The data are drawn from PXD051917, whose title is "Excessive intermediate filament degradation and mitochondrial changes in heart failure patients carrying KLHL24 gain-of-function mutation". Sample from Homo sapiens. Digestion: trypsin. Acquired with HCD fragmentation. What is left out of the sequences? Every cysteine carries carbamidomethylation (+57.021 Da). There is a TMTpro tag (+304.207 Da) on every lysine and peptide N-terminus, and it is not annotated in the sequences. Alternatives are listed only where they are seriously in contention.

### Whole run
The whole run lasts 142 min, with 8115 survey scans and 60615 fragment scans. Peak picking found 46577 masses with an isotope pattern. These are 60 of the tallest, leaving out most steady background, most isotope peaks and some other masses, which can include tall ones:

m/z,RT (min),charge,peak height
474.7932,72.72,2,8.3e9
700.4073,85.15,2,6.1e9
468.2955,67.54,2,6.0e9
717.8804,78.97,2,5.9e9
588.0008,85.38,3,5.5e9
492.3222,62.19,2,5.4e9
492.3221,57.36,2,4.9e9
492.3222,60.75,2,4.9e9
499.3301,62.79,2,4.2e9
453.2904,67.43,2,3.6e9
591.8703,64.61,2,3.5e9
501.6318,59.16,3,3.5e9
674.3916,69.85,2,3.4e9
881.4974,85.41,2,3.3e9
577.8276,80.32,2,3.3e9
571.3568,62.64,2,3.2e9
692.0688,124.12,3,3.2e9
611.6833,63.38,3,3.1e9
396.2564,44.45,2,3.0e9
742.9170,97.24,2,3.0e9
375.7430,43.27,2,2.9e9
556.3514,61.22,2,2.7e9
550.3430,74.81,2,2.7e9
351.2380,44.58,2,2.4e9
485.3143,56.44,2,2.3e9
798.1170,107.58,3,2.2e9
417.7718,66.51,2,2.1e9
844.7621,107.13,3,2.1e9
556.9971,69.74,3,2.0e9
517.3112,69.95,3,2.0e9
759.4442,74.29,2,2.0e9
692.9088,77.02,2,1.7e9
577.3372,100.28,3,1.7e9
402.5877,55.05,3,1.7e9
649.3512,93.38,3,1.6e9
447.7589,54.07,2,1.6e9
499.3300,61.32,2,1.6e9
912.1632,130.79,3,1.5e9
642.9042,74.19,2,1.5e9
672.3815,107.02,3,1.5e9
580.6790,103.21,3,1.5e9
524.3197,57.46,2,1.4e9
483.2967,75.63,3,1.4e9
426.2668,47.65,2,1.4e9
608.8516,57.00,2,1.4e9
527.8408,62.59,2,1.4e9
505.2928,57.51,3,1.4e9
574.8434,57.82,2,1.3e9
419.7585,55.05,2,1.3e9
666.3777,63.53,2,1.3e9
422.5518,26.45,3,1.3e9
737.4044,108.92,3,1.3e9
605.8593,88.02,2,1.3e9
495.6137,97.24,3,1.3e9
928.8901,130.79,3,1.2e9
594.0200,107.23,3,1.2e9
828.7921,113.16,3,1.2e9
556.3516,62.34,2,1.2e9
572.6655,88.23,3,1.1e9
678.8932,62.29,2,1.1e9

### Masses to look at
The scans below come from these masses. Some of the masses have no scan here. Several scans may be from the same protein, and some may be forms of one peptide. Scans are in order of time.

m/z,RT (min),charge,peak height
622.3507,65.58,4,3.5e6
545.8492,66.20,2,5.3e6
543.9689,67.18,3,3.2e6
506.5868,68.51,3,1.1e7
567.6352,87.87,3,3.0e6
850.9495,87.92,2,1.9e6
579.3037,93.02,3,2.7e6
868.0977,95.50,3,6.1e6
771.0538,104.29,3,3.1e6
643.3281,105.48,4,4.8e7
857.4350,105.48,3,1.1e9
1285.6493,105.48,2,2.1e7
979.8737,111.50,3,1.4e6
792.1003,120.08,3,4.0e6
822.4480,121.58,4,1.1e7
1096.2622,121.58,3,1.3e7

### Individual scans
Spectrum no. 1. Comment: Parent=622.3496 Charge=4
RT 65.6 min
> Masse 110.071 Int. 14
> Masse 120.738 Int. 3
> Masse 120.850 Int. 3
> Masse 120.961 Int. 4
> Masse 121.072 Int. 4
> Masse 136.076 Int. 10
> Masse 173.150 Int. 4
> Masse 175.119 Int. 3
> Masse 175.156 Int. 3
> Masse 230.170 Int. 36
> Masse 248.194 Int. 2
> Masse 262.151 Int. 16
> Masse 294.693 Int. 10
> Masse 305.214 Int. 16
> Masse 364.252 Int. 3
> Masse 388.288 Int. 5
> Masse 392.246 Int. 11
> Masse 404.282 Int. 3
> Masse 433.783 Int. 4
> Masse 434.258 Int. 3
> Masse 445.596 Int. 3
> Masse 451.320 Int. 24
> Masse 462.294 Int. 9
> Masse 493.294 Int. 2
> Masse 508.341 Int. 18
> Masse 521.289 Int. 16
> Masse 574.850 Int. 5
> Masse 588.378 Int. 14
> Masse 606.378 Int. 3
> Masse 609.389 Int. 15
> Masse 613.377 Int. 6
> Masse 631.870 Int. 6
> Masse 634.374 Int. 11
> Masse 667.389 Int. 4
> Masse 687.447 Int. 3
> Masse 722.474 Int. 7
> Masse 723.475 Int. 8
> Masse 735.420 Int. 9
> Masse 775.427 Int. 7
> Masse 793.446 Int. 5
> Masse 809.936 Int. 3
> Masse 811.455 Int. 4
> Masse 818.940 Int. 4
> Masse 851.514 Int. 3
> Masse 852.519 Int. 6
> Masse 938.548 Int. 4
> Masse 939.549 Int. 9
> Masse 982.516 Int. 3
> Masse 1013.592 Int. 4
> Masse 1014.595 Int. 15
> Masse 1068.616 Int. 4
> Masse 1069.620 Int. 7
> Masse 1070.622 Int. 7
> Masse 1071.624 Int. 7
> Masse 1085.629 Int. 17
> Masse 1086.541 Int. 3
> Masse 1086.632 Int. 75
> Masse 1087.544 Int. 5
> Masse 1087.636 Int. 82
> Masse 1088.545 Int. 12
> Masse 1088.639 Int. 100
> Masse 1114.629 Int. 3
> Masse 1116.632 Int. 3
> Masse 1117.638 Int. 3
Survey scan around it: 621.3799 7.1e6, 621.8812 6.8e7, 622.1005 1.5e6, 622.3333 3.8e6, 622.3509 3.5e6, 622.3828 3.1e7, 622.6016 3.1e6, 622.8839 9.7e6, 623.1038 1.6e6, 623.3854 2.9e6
Call: EKGPQNATDSYVHK
Estimated confidence: secure
Alternative assignments: none close
Source protein: Pleiotropic regulator 1 (PLRG1, O43660)
What each peak is: 451.320 = y1+ | 588.378 = y2+ | 294.693 = y2++ | 687.447 = y3+ | 434.258 = b1+ | 433.783 = b2++ | 462.294 = b3++ | 574.850 = b5++ | 631.870 = b6++ | 667.389 = b7++ | 775.427 = b9++ | 818.940 = b10++ | 809.936 = b10-H2O++ | 110.071 = H immonium | 136.076 = Y immonium | 305.214 = cleaved tag

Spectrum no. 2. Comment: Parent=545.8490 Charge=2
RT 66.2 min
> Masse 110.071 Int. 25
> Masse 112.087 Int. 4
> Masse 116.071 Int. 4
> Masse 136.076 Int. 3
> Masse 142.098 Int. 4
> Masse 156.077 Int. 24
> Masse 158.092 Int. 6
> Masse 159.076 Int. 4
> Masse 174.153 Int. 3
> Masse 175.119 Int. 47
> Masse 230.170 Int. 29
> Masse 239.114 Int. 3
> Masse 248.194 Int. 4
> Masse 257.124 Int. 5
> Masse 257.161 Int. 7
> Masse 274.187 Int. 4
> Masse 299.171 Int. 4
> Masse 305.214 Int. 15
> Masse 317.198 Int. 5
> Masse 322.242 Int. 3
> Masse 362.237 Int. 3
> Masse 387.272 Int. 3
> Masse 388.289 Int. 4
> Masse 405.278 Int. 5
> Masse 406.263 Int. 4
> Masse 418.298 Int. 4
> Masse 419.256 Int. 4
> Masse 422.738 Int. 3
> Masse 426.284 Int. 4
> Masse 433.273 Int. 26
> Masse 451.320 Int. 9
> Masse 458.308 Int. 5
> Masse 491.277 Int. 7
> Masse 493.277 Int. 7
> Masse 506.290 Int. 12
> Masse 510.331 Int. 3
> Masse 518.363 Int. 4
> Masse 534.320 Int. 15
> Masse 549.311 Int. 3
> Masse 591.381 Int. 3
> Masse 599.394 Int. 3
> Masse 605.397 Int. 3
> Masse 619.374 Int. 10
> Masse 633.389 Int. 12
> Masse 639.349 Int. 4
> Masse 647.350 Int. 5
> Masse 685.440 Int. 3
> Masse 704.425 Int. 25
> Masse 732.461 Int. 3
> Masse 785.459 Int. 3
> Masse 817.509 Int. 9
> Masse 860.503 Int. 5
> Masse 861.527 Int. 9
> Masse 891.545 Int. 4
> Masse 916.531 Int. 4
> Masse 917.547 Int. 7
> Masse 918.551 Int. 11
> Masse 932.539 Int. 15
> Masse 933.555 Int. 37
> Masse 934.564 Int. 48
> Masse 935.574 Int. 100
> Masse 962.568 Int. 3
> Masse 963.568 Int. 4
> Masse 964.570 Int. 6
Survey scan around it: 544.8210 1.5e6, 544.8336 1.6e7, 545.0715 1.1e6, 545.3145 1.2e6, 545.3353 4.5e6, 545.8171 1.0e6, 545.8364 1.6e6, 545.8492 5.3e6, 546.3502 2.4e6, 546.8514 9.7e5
Call: TQVAIVR
Estimated confidence: secure
Alternative assignments: none close
Source protein: Exportin-5 (XPO5, Q9HAV4)
What each peak is: 175.119 = y1+ | 274.187 = y2+ | 387.272 = y3+ | 458.308 = y4+ | 685.440 = y6+ | 406.263 = b1+ | 534.320 = b2+ | 633.389 = b3+ | 704.425 = b4+ | 817.509 = b5+ | 158.092 = y1-NH3+ | 257.161 = y2-NH3+ | 605.397 = a3+ | 299.171 = int QVA | 112.087 = R-NH3 immonium | 305.214 = cleaved tag

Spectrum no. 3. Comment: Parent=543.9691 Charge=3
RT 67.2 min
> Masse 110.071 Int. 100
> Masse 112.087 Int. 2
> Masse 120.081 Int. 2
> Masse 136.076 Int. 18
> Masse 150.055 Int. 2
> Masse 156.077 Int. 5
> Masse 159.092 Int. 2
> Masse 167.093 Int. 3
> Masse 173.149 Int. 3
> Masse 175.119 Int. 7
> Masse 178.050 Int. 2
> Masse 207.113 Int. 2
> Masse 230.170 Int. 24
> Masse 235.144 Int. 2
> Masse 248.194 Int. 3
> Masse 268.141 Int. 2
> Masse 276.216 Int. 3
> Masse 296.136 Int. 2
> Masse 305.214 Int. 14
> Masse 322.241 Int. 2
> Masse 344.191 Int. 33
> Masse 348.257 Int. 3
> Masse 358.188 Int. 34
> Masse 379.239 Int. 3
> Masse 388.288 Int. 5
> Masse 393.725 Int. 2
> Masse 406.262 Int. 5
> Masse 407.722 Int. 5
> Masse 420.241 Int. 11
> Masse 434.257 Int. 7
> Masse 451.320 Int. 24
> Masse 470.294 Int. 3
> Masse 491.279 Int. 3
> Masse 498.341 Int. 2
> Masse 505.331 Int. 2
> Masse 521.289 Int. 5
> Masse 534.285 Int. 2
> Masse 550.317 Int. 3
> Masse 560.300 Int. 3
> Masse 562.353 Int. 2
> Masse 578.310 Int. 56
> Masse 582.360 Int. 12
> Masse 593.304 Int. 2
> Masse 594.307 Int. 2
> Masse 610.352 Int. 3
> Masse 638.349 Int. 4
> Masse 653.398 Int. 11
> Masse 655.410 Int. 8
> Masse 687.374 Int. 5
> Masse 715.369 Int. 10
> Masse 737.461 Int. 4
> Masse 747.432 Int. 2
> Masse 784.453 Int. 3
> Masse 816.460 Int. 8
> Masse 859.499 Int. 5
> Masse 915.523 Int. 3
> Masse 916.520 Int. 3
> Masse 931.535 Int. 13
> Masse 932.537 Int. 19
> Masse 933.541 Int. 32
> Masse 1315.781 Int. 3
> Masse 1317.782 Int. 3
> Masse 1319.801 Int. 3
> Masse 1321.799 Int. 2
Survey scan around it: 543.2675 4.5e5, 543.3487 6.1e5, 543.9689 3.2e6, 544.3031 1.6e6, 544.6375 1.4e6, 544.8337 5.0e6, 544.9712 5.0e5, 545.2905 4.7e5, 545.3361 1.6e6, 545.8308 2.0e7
Call: DTGHVYAMK
Estimated confidence: secure
Alternative assignments: none close
Source protein: Serine/threonine-protein kinase 38 (STK38, Q15208)
What each peak is: 451.320 = y1+ | 582.360 = y2+ | 653.398 = y3+ | 816.460 = y4+ | 915.523 = y5+ | 420.241 = b1+ | 521.289 = b2+ | 578.310 = b3+ | 715.369 = b4+ | 358.188 = b4++ | 407.722 = b5++ | 560.300 = b3-H2O+ | 550.317 = a3+ | 687.374 = a4+ | 296.136 = int TGH | 110.071 = H immonium | 136.076 = Y immonium | 305.214 = cleaved tag | 916.520 = y5+ iso1

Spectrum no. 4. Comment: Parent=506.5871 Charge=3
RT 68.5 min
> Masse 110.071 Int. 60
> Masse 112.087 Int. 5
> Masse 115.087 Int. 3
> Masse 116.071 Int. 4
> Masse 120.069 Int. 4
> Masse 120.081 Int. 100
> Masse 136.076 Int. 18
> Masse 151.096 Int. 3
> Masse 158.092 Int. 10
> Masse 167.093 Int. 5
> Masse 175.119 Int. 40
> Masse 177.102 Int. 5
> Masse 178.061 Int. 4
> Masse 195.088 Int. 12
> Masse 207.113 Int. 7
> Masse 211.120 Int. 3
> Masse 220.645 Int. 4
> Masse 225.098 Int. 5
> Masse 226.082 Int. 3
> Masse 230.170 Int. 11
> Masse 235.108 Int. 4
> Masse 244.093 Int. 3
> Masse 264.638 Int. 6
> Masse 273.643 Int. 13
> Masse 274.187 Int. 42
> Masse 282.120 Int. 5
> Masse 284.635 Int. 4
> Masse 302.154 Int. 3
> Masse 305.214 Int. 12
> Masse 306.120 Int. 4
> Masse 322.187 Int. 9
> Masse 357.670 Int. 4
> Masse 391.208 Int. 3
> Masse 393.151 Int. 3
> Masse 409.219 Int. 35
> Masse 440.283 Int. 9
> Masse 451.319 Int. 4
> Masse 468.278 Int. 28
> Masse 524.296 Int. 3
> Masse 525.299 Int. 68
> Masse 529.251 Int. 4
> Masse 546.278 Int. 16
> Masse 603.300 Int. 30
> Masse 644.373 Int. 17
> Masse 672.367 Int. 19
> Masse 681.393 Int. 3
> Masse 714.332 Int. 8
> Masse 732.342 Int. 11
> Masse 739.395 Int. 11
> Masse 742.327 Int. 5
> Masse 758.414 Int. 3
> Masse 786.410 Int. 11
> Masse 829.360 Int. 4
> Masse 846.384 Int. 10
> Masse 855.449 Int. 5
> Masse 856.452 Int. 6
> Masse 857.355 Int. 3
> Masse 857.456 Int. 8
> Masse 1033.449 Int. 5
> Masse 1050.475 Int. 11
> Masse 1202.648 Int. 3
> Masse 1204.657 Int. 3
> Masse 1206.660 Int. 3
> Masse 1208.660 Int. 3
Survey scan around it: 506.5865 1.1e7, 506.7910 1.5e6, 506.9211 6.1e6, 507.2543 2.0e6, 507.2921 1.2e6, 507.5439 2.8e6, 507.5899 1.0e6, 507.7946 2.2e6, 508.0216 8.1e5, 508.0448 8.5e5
Call: YGFNEGHSFR
Estimated confidence: secure
Alternative assignments: none close
Source protein: Large ribosomal subunit protein uL15m (MRPL15, Q9P015)
What each peak is: 175.119 = y1+ | 322.187 = y2+ | 409.219 = y3+ | 546.278 = y4+ | 273.643 = y4++ | 603.300 = y5+ | 302.154 = y5++ | 732.342 = y6+ | 846.384 = y7+ | 1050.475 = y9+ | 468.278 = b1+ | 525.299 = b2+ | 672.367 = b3+ | 786.410 = b4+ | 158.092 = y1-NH3+ | 391.208 = y3-H2O+ | 529.251 = y4-NH3+ | 264.638 = y4-H2O++ | 714.332 = y6-H2O+ | 357.670 = y6-H2O++ | 829.360 = y7-NH3+ | 1033.449 = y9-NH3+ | 440.283 = a1+ | 644.373 = a3+ | 758.414 = a4+ | 167.093 = int GH-CO | 195.088 = int GH | 207.113 = int SF-CO | 225.098 = int HS | 226.082 = int NE-H2O | 235.108 = int SF | 244.093 = int NE | 282.120 = int GHS | 110.071 = H immonium | 112.087 = R-NH3 immonium | 120.081 = F immonium | 136.076 = Y immonium | 305.214 = cleaved tag

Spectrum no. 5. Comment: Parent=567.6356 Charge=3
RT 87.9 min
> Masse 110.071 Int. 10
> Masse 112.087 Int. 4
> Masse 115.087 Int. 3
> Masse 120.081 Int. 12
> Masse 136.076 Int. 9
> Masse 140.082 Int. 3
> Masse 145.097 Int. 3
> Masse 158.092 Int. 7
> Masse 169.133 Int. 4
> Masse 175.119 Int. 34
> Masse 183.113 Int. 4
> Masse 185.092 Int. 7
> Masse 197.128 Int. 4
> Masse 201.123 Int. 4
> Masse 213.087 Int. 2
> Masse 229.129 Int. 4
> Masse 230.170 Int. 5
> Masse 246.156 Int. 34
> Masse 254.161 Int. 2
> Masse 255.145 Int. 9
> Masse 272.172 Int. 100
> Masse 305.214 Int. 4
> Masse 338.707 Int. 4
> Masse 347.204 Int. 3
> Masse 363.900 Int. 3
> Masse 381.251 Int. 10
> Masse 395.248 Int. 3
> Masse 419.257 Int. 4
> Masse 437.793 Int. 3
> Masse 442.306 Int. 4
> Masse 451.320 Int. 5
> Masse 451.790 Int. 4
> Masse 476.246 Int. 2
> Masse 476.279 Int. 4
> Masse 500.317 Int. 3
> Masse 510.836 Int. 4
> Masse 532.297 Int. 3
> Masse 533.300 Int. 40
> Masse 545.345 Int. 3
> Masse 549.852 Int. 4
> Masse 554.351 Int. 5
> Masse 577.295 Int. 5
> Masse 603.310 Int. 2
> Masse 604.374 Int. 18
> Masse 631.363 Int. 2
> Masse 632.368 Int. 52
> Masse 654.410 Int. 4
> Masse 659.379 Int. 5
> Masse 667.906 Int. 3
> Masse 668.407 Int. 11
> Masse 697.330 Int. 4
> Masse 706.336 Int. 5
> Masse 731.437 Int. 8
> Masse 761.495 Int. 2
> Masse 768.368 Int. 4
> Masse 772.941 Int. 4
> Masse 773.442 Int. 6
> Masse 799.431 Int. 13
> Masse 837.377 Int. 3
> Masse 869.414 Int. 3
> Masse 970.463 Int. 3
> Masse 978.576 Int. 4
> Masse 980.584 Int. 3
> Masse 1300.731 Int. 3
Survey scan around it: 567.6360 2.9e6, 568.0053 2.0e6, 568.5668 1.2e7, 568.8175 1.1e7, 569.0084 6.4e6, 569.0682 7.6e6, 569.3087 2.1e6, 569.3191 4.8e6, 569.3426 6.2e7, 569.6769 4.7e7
Call: NGGVVTTAFYDPR
Estimated confidence: secure
Alternative assignments: none close
Source protein: Large ribosomal subunit protein uL15m (MRPL15, Q9P015)
What each peak is: 175.119 = y1+ | 272.172 = y2+ | 697.330 = y5+ | 768.368 = y6+ | 869.414 = y7+ | 970.463 = y8+ | 419.257 = b1+ | 476.279 = b2+ | 533.300 = b3+ | 632.368 = b4+ | 731.437 = b5+ | 158.092 = y1-NH3+ | 254.161 = y2-H2O+ | 255.145 = y2-NH3+ | 604.374 = a4+ | 183.113 = int VT-H2O | 185.092 = int DP-CO | 201.123 = int VT | 213.087 = int DP | 112.087 = R-NH3 immonium | 120.081 = F immonium | 136.076 = Y immonium | 305.214 = cleaved tag
Probable co-eluting peptide: LVRPLHSVEVMETETAR [z=4] - 246.156 = y2+ | 347.204 = y3+ | 476.246 = y4+ | 577.295 = y5+ | 706.336 = y6+ | 837.377 = y7+

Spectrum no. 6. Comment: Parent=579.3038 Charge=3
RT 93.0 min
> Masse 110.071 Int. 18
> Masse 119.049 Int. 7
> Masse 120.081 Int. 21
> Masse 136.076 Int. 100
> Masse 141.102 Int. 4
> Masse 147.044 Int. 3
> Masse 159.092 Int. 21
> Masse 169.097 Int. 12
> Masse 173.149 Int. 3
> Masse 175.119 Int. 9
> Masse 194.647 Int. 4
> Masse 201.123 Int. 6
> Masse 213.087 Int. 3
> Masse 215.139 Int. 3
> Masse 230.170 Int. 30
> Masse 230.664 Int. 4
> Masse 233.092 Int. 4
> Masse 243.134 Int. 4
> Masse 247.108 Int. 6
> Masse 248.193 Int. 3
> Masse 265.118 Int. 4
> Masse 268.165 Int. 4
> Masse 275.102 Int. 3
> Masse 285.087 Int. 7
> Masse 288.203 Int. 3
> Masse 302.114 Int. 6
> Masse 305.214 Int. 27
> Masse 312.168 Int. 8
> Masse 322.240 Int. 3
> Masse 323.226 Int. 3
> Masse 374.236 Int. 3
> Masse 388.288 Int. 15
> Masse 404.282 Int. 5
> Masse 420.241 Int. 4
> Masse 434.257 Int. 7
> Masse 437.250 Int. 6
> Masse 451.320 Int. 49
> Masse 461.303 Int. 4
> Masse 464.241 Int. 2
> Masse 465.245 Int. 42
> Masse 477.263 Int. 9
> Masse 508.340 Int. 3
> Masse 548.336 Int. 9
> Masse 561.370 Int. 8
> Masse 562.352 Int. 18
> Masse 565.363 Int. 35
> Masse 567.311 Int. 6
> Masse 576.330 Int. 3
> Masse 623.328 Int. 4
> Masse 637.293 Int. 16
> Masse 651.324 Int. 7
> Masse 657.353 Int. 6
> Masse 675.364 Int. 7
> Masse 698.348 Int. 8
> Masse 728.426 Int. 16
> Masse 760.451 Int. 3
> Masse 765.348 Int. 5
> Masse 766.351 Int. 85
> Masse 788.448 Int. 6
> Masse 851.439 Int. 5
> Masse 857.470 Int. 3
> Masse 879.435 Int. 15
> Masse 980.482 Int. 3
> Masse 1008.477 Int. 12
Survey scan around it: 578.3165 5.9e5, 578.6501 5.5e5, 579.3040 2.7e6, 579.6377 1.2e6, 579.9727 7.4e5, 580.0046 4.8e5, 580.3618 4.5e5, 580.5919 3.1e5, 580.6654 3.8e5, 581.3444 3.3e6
Call: CWDLEYNK
Estimated confidence: secure
Alternative assignments: none close
Source protein: Pleiotropic regulator 1 (PLRG1, O43660)
What each peak is: 451.320 = y1+ | 565.363 = y2+ | 728.426 = y3+ | 857.470 = y4+ | 465.245 = b1+ | 651.324 = b2+ | 766.351 = b3+ | 879.435 = b4+ | 1008.477 = b5+ | 548.336 = y2-NH3+ | 477.263 = y5-NH3++ | 437.250 = a1+ | 623.328 = a2+ | 851.439 = a4+ | 980.482 = a5+ | 215.139 = int LE-CO | 243.134 = int LE | 302.114 = int WD | 136.076 = Y immonium | 159.092 = W immonium | 305.214 = cleaved tag

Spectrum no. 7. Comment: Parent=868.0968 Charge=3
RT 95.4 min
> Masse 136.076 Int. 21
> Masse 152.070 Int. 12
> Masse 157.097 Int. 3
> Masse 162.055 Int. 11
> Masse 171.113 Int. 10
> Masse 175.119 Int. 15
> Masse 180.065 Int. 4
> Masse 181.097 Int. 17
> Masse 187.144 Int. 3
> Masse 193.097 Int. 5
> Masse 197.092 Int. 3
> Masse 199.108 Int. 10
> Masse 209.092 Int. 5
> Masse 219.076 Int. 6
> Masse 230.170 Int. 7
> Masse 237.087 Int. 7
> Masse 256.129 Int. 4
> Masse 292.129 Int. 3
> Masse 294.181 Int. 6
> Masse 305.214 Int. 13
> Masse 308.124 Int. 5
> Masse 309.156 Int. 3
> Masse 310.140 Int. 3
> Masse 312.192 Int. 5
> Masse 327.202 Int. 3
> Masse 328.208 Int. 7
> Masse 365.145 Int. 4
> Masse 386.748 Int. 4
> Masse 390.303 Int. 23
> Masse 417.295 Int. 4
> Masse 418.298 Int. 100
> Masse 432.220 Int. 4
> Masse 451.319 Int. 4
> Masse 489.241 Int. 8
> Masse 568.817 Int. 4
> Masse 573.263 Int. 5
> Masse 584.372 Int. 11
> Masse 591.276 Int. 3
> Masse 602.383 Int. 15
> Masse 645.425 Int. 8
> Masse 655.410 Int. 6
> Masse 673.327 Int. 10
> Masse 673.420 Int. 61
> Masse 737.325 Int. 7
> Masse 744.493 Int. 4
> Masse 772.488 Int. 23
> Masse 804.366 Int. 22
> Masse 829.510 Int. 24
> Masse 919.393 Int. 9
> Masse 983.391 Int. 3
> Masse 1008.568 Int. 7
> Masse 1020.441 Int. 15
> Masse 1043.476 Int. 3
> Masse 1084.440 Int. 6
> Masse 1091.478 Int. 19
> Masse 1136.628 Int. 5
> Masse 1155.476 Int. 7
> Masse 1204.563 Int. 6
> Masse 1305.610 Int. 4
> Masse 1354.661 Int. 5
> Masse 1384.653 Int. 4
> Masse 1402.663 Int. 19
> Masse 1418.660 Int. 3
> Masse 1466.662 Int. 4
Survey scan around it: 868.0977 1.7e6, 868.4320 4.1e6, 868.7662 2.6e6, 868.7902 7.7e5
Call: IPSAVGYQP[+15.9949]TLATDMGTM[+15.9949]QER
Estimated confidence: probable
Alternative assignments: IPSAVGYQPTLATDM[+15.9949]GTM[+15.9949]QER, outside chance
The peaks do not settle the modification site.
Source protein: ATP synthase F(1) complex subunit beta, mitochondrial (ATP5F1B, P06576)
What each peak is under the best match: 175.119 = y1+ | 432.220 = y3+ | 737.325 = y6+ | 983.391 = y8+ | 1084.440 = y9+ | 1155.476 = y10+ | 418.298 = b1+ | 602.383 = b3+ | 673.420 = b4+ | 772.488 = b5+ | 829.510 = b6+ | 673.327 = y6-CH4SO+ | 804.366 = y7-CH4SO+ | 919.393 = y8-CH4SO+ | 1020.441 = y9-CH4SO+ | 1091.478 = y10-CH4SO+ | 1204.563 = y11-CH4SO+ | 1305.610 = y12-CH4SO+ | 1418.660 = y13-CH4SO+ | 584.372 = b3-H2O+ | 655.410 = b4-H2O+ | 390.303 = a1+ | 645.425 = a4+ | 744.493 = a5+ | 157.097 = int VG | 171.113 = int AV | 256.129 = int PSA | 292.129 = int YQ | 136.076 = Y immonium | 305.214 = cleaved tag

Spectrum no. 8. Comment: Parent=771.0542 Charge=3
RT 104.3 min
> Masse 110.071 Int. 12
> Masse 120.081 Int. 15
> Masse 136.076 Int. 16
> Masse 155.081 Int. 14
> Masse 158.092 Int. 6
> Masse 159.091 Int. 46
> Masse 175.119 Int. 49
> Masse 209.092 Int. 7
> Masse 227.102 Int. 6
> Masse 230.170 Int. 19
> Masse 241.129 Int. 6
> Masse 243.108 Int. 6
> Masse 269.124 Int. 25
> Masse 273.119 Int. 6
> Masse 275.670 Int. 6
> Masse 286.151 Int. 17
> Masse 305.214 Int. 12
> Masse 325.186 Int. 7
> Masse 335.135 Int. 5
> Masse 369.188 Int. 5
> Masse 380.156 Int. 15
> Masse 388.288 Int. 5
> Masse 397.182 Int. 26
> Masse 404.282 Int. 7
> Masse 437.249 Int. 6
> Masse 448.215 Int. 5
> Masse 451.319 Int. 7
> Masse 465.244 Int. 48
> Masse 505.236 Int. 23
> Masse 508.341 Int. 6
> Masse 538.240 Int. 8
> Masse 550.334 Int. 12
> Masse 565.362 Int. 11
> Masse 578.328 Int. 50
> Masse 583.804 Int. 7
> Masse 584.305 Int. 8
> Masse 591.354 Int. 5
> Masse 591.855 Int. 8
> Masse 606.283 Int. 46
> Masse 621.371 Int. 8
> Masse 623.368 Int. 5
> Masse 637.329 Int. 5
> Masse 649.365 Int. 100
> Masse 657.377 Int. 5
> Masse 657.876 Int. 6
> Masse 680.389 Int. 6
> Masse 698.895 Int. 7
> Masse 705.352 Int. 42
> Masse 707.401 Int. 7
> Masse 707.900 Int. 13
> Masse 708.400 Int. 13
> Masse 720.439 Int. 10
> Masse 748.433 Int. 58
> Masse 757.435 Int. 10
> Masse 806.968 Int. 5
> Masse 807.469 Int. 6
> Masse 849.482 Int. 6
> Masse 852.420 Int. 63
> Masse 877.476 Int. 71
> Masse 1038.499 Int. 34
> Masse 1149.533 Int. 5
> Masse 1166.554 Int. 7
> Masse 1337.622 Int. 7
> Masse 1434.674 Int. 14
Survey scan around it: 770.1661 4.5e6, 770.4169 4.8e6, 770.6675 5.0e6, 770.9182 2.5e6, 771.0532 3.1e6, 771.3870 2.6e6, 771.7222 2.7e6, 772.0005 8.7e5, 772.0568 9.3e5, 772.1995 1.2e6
Call: CIAVEPGNQWFVTGSADR
Estimated confidence: secure
Alternative assignments: none close
Source protein: Pleiotropic regulator 1 (PLRG1, O43660)
What each peak is: 175.119 = y1+ | 448.215 = y4+ | 505.236 = y5+ | 606.283 = y6+ | 705.352 = y7+ | 852.420 = y8+ | 1038.499 = y9+ | 1166.554 = y10+ | 1337.622 = y12+ | 1434.674 = y13+ | 465.244 = b1+ | 578.328 = b2+ | 649.365 = b3+ | 748.433 = b4+ | 877.476 = b5+ | 158.092 = y1-NH3+ | 273.119 = y2-NH3+ | 1149.533 = y10-NH3+ | 437.249 = a1+ | 550.334 = a2+ | 621.371 = a3+ | 720.439 = a4+ | 849.482 = a5+ | 155.081 = int PG | 209.092 = int EP-H2O | 227.102 = int EP | 243.108 = int NQ | 269.124 = int PGN | 397.182 = int PGNQ | 120.081 = F immonium | 159.091 = W immonium | 305.214 = cleaved tag

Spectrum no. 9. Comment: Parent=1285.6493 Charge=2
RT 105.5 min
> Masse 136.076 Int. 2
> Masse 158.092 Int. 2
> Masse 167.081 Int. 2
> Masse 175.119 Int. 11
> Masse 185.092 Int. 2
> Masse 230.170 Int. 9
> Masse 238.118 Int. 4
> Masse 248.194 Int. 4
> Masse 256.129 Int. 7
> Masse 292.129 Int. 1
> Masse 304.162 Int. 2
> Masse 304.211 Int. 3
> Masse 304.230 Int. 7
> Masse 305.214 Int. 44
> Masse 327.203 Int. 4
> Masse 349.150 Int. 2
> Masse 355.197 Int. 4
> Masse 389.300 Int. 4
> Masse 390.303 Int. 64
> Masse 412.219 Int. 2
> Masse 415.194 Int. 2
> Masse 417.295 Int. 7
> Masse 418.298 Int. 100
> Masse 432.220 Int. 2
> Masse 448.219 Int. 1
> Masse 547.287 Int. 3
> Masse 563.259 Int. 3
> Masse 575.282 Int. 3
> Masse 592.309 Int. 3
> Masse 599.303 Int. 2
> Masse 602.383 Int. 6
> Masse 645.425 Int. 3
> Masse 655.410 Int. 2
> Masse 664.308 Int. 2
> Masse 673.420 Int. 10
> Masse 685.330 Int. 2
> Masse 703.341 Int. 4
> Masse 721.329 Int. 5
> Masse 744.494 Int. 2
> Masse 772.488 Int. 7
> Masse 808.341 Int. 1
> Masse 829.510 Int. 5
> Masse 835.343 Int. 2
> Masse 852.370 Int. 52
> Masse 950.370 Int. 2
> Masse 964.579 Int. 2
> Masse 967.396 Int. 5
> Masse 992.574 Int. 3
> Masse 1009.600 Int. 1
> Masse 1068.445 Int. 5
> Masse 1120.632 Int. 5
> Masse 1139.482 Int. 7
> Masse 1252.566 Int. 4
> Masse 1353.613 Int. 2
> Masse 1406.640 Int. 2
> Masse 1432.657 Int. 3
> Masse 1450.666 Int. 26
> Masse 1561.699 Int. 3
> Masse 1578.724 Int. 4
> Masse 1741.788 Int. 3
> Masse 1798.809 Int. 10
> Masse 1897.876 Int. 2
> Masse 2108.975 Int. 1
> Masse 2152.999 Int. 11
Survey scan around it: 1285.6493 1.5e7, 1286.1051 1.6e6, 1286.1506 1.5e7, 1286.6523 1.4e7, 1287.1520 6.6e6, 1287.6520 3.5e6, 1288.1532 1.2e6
Against scan 7, the neutral mass is about 31.98 Da lighter. Shared peaks include that scan's b1+, b3+, b4+, b5+, b6+, y1+ and y3+.
Call: IPSAVGYQPTLATDMGTMQER
Estimated confidence: secure
Alternative assignments: none close
Source protein: ATP synthase F(1) complex subunit beta, mitochondrial (ATP5F1B, P06576)
What each peak is: 175.119 = y1+ | 304.162 = y2+ | 432.220 = y3+ | 563.259 = y4+ | 664.308 = y5+ | 721.329 = y6+ | 852.370 = y7+ | 967.396 = y8+ | 1068.445 = y9+ | 1139.482 = y10+ | 1252.566 = y11+ | 1353.613 = y12+ | 1450.666 = y13+ | 1578.724 = y14+ | 1741.788 = y15+ | 1798.809 = y16+ | 1897.876 = y17+ | 2152.999 = y20+ | 418.298 = b1+ | 602.383 = b3+ | 673.420 = b4+ | 772.488 = b5+ | 829.510 = b6+ | 992.574 = b7+ | 1120.632 = b8+ | 158.092 = y1-NH3+ | 415.194 = y3-NH3+ | 835.343 = y7-NH3+ | 950.370 = y8-NH3+ | 1432.657 = y13-H2O+ | 1561.699 = y14-NH3+ | 655.410 = b4-H2O+ | 390.303 = a1+ | 645.425 = a4+ | 744.494 = a5+ | 964.579 = a7+ | 167.081 = int PS-H2O | 185.092 = int PS | 238.118 = int PSA-H2O | 256.129 = int PSA | 292.129 = int YQ | 349.150 = int GYQ | 355.197 = int PSAV | 412.219 = int PSAVG | 448.219 = int VGYQ | 575.282 = int PSAVGY | 599.303 = int PTLATD | 136.076 = Y immonium | 305.214 = cleaved tag

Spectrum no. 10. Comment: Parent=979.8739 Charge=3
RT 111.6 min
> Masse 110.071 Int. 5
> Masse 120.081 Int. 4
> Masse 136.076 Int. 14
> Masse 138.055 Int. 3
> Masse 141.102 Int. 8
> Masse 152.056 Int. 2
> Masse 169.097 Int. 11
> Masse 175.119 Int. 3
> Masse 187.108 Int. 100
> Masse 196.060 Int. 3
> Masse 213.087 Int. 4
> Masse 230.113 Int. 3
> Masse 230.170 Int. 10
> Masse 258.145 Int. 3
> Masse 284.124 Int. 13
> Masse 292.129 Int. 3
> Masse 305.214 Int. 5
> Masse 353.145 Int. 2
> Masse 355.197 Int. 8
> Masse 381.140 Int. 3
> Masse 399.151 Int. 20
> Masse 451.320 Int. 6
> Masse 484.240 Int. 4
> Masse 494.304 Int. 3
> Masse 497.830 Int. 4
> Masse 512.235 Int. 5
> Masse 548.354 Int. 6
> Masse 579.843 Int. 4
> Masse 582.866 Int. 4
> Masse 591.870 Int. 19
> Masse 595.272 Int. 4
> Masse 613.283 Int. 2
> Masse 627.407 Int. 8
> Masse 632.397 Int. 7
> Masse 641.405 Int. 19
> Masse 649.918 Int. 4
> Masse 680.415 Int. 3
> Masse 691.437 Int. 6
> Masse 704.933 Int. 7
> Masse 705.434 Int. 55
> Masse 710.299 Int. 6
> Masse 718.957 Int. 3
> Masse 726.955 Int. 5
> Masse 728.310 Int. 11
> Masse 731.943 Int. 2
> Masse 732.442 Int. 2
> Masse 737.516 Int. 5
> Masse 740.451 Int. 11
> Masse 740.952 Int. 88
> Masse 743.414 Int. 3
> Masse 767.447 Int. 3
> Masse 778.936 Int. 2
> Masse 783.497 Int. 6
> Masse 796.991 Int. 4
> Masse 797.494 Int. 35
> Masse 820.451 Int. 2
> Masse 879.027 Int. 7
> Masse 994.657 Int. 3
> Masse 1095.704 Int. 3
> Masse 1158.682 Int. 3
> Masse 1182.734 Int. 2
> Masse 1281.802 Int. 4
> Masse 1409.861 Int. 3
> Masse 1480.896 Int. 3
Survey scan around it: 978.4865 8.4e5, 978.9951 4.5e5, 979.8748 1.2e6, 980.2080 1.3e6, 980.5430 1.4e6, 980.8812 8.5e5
Call: KGSITSVQAIYVPADDLTDPAPA
Estimated confidence: secure
Alternative assignments: none close
Source protein: ATP synthase F(1) complex subunit beta, mitochondrial (ATP5F1B, P06576)
What each peak is: 187.108 = y2+ | 258.145 = y3+ | 355.197 = y4+ | 737.516 = b1+ | 994.657 = b4+ | 497.830 = b4++ | 1095.704 = b5+ | 548.354 = b5++ | 1182.734 = b6+ | 591.870 = b6++ | 1281.802 = b7+ | 641.405 = b7++ | 1409.861 = b8+ | 705.434 = b8++ | 1480.896 = b9+ | 740.952 = b9++ | 797.494 = b10++ | 879.027 = b11++ | 169.097 = y2-H2O+ | 582.866 = b6-H2O++ | 632.397 = b7-H2O++ | 731.943 = b9-H2O++ | 732.442 = b9-NH3++ | 213.087 = int DP | 284.124 = int PAD | 399.151 = int PADD | 512.235 = int PADDL | 613.283 = int PADDLT | 136.076 = Y immonium | 305.214 = cleaved tag

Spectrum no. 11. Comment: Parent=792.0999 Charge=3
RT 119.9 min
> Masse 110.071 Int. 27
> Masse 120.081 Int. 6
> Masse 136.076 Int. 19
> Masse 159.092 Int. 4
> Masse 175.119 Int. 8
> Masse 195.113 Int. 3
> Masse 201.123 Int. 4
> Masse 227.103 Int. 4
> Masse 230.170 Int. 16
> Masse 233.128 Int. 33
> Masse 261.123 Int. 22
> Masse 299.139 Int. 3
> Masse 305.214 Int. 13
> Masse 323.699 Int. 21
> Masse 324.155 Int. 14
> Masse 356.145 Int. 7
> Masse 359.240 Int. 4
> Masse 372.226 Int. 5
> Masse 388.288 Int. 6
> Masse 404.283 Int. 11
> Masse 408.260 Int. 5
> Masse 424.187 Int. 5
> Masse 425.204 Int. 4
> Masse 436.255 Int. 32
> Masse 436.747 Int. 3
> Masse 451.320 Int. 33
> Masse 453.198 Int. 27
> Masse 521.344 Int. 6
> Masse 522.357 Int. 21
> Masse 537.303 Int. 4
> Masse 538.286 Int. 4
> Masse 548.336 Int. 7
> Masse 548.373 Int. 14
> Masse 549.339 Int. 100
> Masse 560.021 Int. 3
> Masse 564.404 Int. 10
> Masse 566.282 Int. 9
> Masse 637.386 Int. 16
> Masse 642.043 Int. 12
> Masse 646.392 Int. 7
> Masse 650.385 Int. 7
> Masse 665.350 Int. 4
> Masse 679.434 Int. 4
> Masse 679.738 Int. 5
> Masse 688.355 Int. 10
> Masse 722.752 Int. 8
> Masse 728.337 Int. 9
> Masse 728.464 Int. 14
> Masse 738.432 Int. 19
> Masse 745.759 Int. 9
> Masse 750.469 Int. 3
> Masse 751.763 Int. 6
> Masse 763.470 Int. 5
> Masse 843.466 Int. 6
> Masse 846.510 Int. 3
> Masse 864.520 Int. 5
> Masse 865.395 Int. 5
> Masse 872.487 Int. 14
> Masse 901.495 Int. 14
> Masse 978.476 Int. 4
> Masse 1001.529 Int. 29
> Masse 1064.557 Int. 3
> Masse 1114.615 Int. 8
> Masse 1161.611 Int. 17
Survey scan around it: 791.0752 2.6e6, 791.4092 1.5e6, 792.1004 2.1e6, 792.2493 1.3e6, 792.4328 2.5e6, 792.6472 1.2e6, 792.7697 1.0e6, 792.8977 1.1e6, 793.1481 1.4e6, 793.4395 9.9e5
Call: MLPPEELVPYYTDAK
Estimated confidence: secure
Alternative assignments: none close
Source protein: Large ribosomal subunit protein uL15m (MRPL15, Q9P015)
What each peak is: 451.320 = y1+ | 522.357 = y2+ | 637.386 = y3+ | 738.432 = y4+ | 901.495 = y5+ | 1064.557 = y6+ | 1161.611 = y7+ | 436.255 = b1+ | 549.339 = b2+ | 646.392 = b3+ | 872.487 = b5+ | 1001.529 = b6+ | 1114.615 = b7+ | 408.260 = a1+ | 521.344 = a2+ | 195.113 = int PP | 227.103 = int PE | 233.128 = int PY-CO | 261.123 = int PY | 324.155 = int PPE | 356.145 = int PEE | 424.187 = int PYY | 453.198 = int PPEE | 566.282 = int PPEEL | 665.350 = int PPEELV | 136.076 = Y immonium | 305.214 = cleaved tag

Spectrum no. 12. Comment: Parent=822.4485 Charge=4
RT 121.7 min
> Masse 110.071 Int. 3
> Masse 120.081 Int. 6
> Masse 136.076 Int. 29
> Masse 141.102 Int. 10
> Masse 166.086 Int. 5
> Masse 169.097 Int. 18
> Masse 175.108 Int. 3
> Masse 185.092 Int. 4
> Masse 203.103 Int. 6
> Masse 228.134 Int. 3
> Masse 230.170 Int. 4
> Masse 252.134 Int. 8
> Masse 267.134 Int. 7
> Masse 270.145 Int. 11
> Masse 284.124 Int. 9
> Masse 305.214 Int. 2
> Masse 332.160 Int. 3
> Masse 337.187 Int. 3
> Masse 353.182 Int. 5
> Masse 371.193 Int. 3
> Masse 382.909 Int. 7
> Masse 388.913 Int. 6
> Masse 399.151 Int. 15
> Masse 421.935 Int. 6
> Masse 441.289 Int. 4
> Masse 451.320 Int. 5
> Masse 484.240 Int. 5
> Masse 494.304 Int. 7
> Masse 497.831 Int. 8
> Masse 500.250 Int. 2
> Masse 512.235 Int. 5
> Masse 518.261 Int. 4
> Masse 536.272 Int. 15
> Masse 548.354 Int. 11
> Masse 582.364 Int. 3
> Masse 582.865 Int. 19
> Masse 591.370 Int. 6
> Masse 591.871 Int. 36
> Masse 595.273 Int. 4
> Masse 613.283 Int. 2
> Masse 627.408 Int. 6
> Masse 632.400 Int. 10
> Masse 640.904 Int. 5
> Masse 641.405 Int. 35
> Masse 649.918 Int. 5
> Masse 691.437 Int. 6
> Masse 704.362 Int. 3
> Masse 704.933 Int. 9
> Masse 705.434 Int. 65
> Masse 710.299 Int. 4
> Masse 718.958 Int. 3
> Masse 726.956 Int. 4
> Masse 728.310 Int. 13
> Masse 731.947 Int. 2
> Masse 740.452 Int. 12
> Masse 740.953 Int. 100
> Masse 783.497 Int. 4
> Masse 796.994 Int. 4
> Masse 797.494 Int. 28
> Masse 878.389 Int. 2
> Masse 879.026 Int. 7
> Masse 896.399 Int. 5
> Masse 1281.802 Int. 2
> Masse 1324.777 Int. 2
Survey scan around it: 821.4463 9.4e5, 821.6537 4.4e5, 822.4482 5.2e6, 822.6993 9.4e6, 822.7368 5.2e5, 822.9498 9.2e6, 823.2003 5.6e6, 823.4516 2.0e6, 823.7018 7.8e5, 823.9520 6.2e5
Relative to scan 10, the neutral mass is about 349.17 Da heavier. The peaks in common include scan 10's b5++, b6++, b7+, b7++, b8++, b9++, b10++ and b11++. Moved by the same mass: scan 10's y2+ to 536.272 (y5+ here), y4+ to 704.362 (y7+ here).
Call: KGSITSVQAIYVPADDLTDPAPATTF
Estimated confidence: secure
Alternative assignments: none close
Source protein: ATP synthase F(1) complex subunit beta, mitochondrial (ATP5F1B, P06576)
What each peak is: 166.086 = y1+ | 267.134 = y2+ | 536.272 = y5+ | 704.362 = y7+ | 441.289 = b3++ | 497.831 = b4++ | 548.354 = b5++ | 591.871 = b6++ | 1281.802 = b7+ | 641.405 = b7++ | 705.434 = b8++ | 740.953 = b9++ | 797.494 = b10++ | 879.026 = b11++ | 518.261 = y5-H2O+ | 582.865 = b6-H2O++ | 632.400 = b7-H2O++ | 731.947 = b9-H2O++ | 141.102 = int PA-CO | 169.097 = int PA | 175.108 = int TT-CO | 185.092 = int TT-H2O | 203.103 = int TT | 228.134 = int VQ | 252.134 = int PAT-H2O | 270.145 = int PAT | 284.124 = int PAD | 337.187 = int PAPA | 371.193 = int PATT | 399.151 = int PADD | 512.235 = int PADDL | 613.283 = int PADDLT | 120.081 = F immonium | 136.076 = Y immonium | 305.214 = cleaved tag

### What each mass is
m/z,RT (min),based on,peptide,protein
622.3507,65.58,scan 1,EKGPQNATDSYVHK,PLRG1
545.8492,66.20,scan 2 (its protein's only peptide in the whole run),TQVAIVR,XPO5 (rests on one peptide)
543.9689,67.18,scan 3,DTGHVYAMK,STK38
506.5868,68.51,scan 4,YGFNEGHSFR,MRPL15
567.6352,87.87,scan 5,NGGVVTTAFYDPR,MRPL15
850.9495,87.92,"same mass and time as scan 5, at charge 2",NGGVVTTAFYDPR,MRPL15
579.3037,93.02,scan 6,CWDLEYNK,PLRG1
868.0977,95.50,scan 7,IPSAVGYQP[+15.9949]TLATDMGTM[+15.9949]QER (site uncertain),ATP5F1B
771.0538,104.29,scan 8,CIAVEPGNQWFVTGSADR,PLRG1
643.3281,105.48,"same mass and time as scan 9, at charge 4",IPSAVGYQPTLATDMGTMQER,ATP5F1B
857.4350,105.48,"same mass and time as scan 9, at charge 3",IPSAVGYQPTLATDMGTMQER,ATP5F1B
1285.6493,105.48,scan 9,IPSAVGYQPTLATDMGTMQER,ATP5F1B
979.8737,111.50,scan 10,KGSITSVQAIYVPADDLTDPAPA,ATP5F1B
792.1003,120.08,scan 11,MLPPEELVPYYTDAK,MRPL15
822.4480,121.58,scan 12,KGSITSVQAIYVPADDLTDPAPATTF,ATP5F1B
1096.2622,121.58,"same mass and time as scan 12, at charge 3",KGSITSVQAIYVPADDLTDPAPATTF,ATP5F1B

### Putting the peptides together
- Scans 1, 6 and 8: 3 peptides of Pleiotropic regulator 1 (PLRG1, O43660). These scans cover residues 67-80, 209-226 and 272-279 of its 514 residues.
- Scans 4, 5 and 11: 3 peptides of Large ribosomal subunit protein uL15m (MRPL15, Q9P015). These scans cover residues 81-90, 170-182 and 204-218 of its 296 residues.
- Scans 7, 9, 10 and 12: 3 peptides of ATP synthase F(1) complex subunit beta, mitochondrial (ATP5F1B, P06576). These scans cover residues 325-345 and 351-376 of its 529 residues.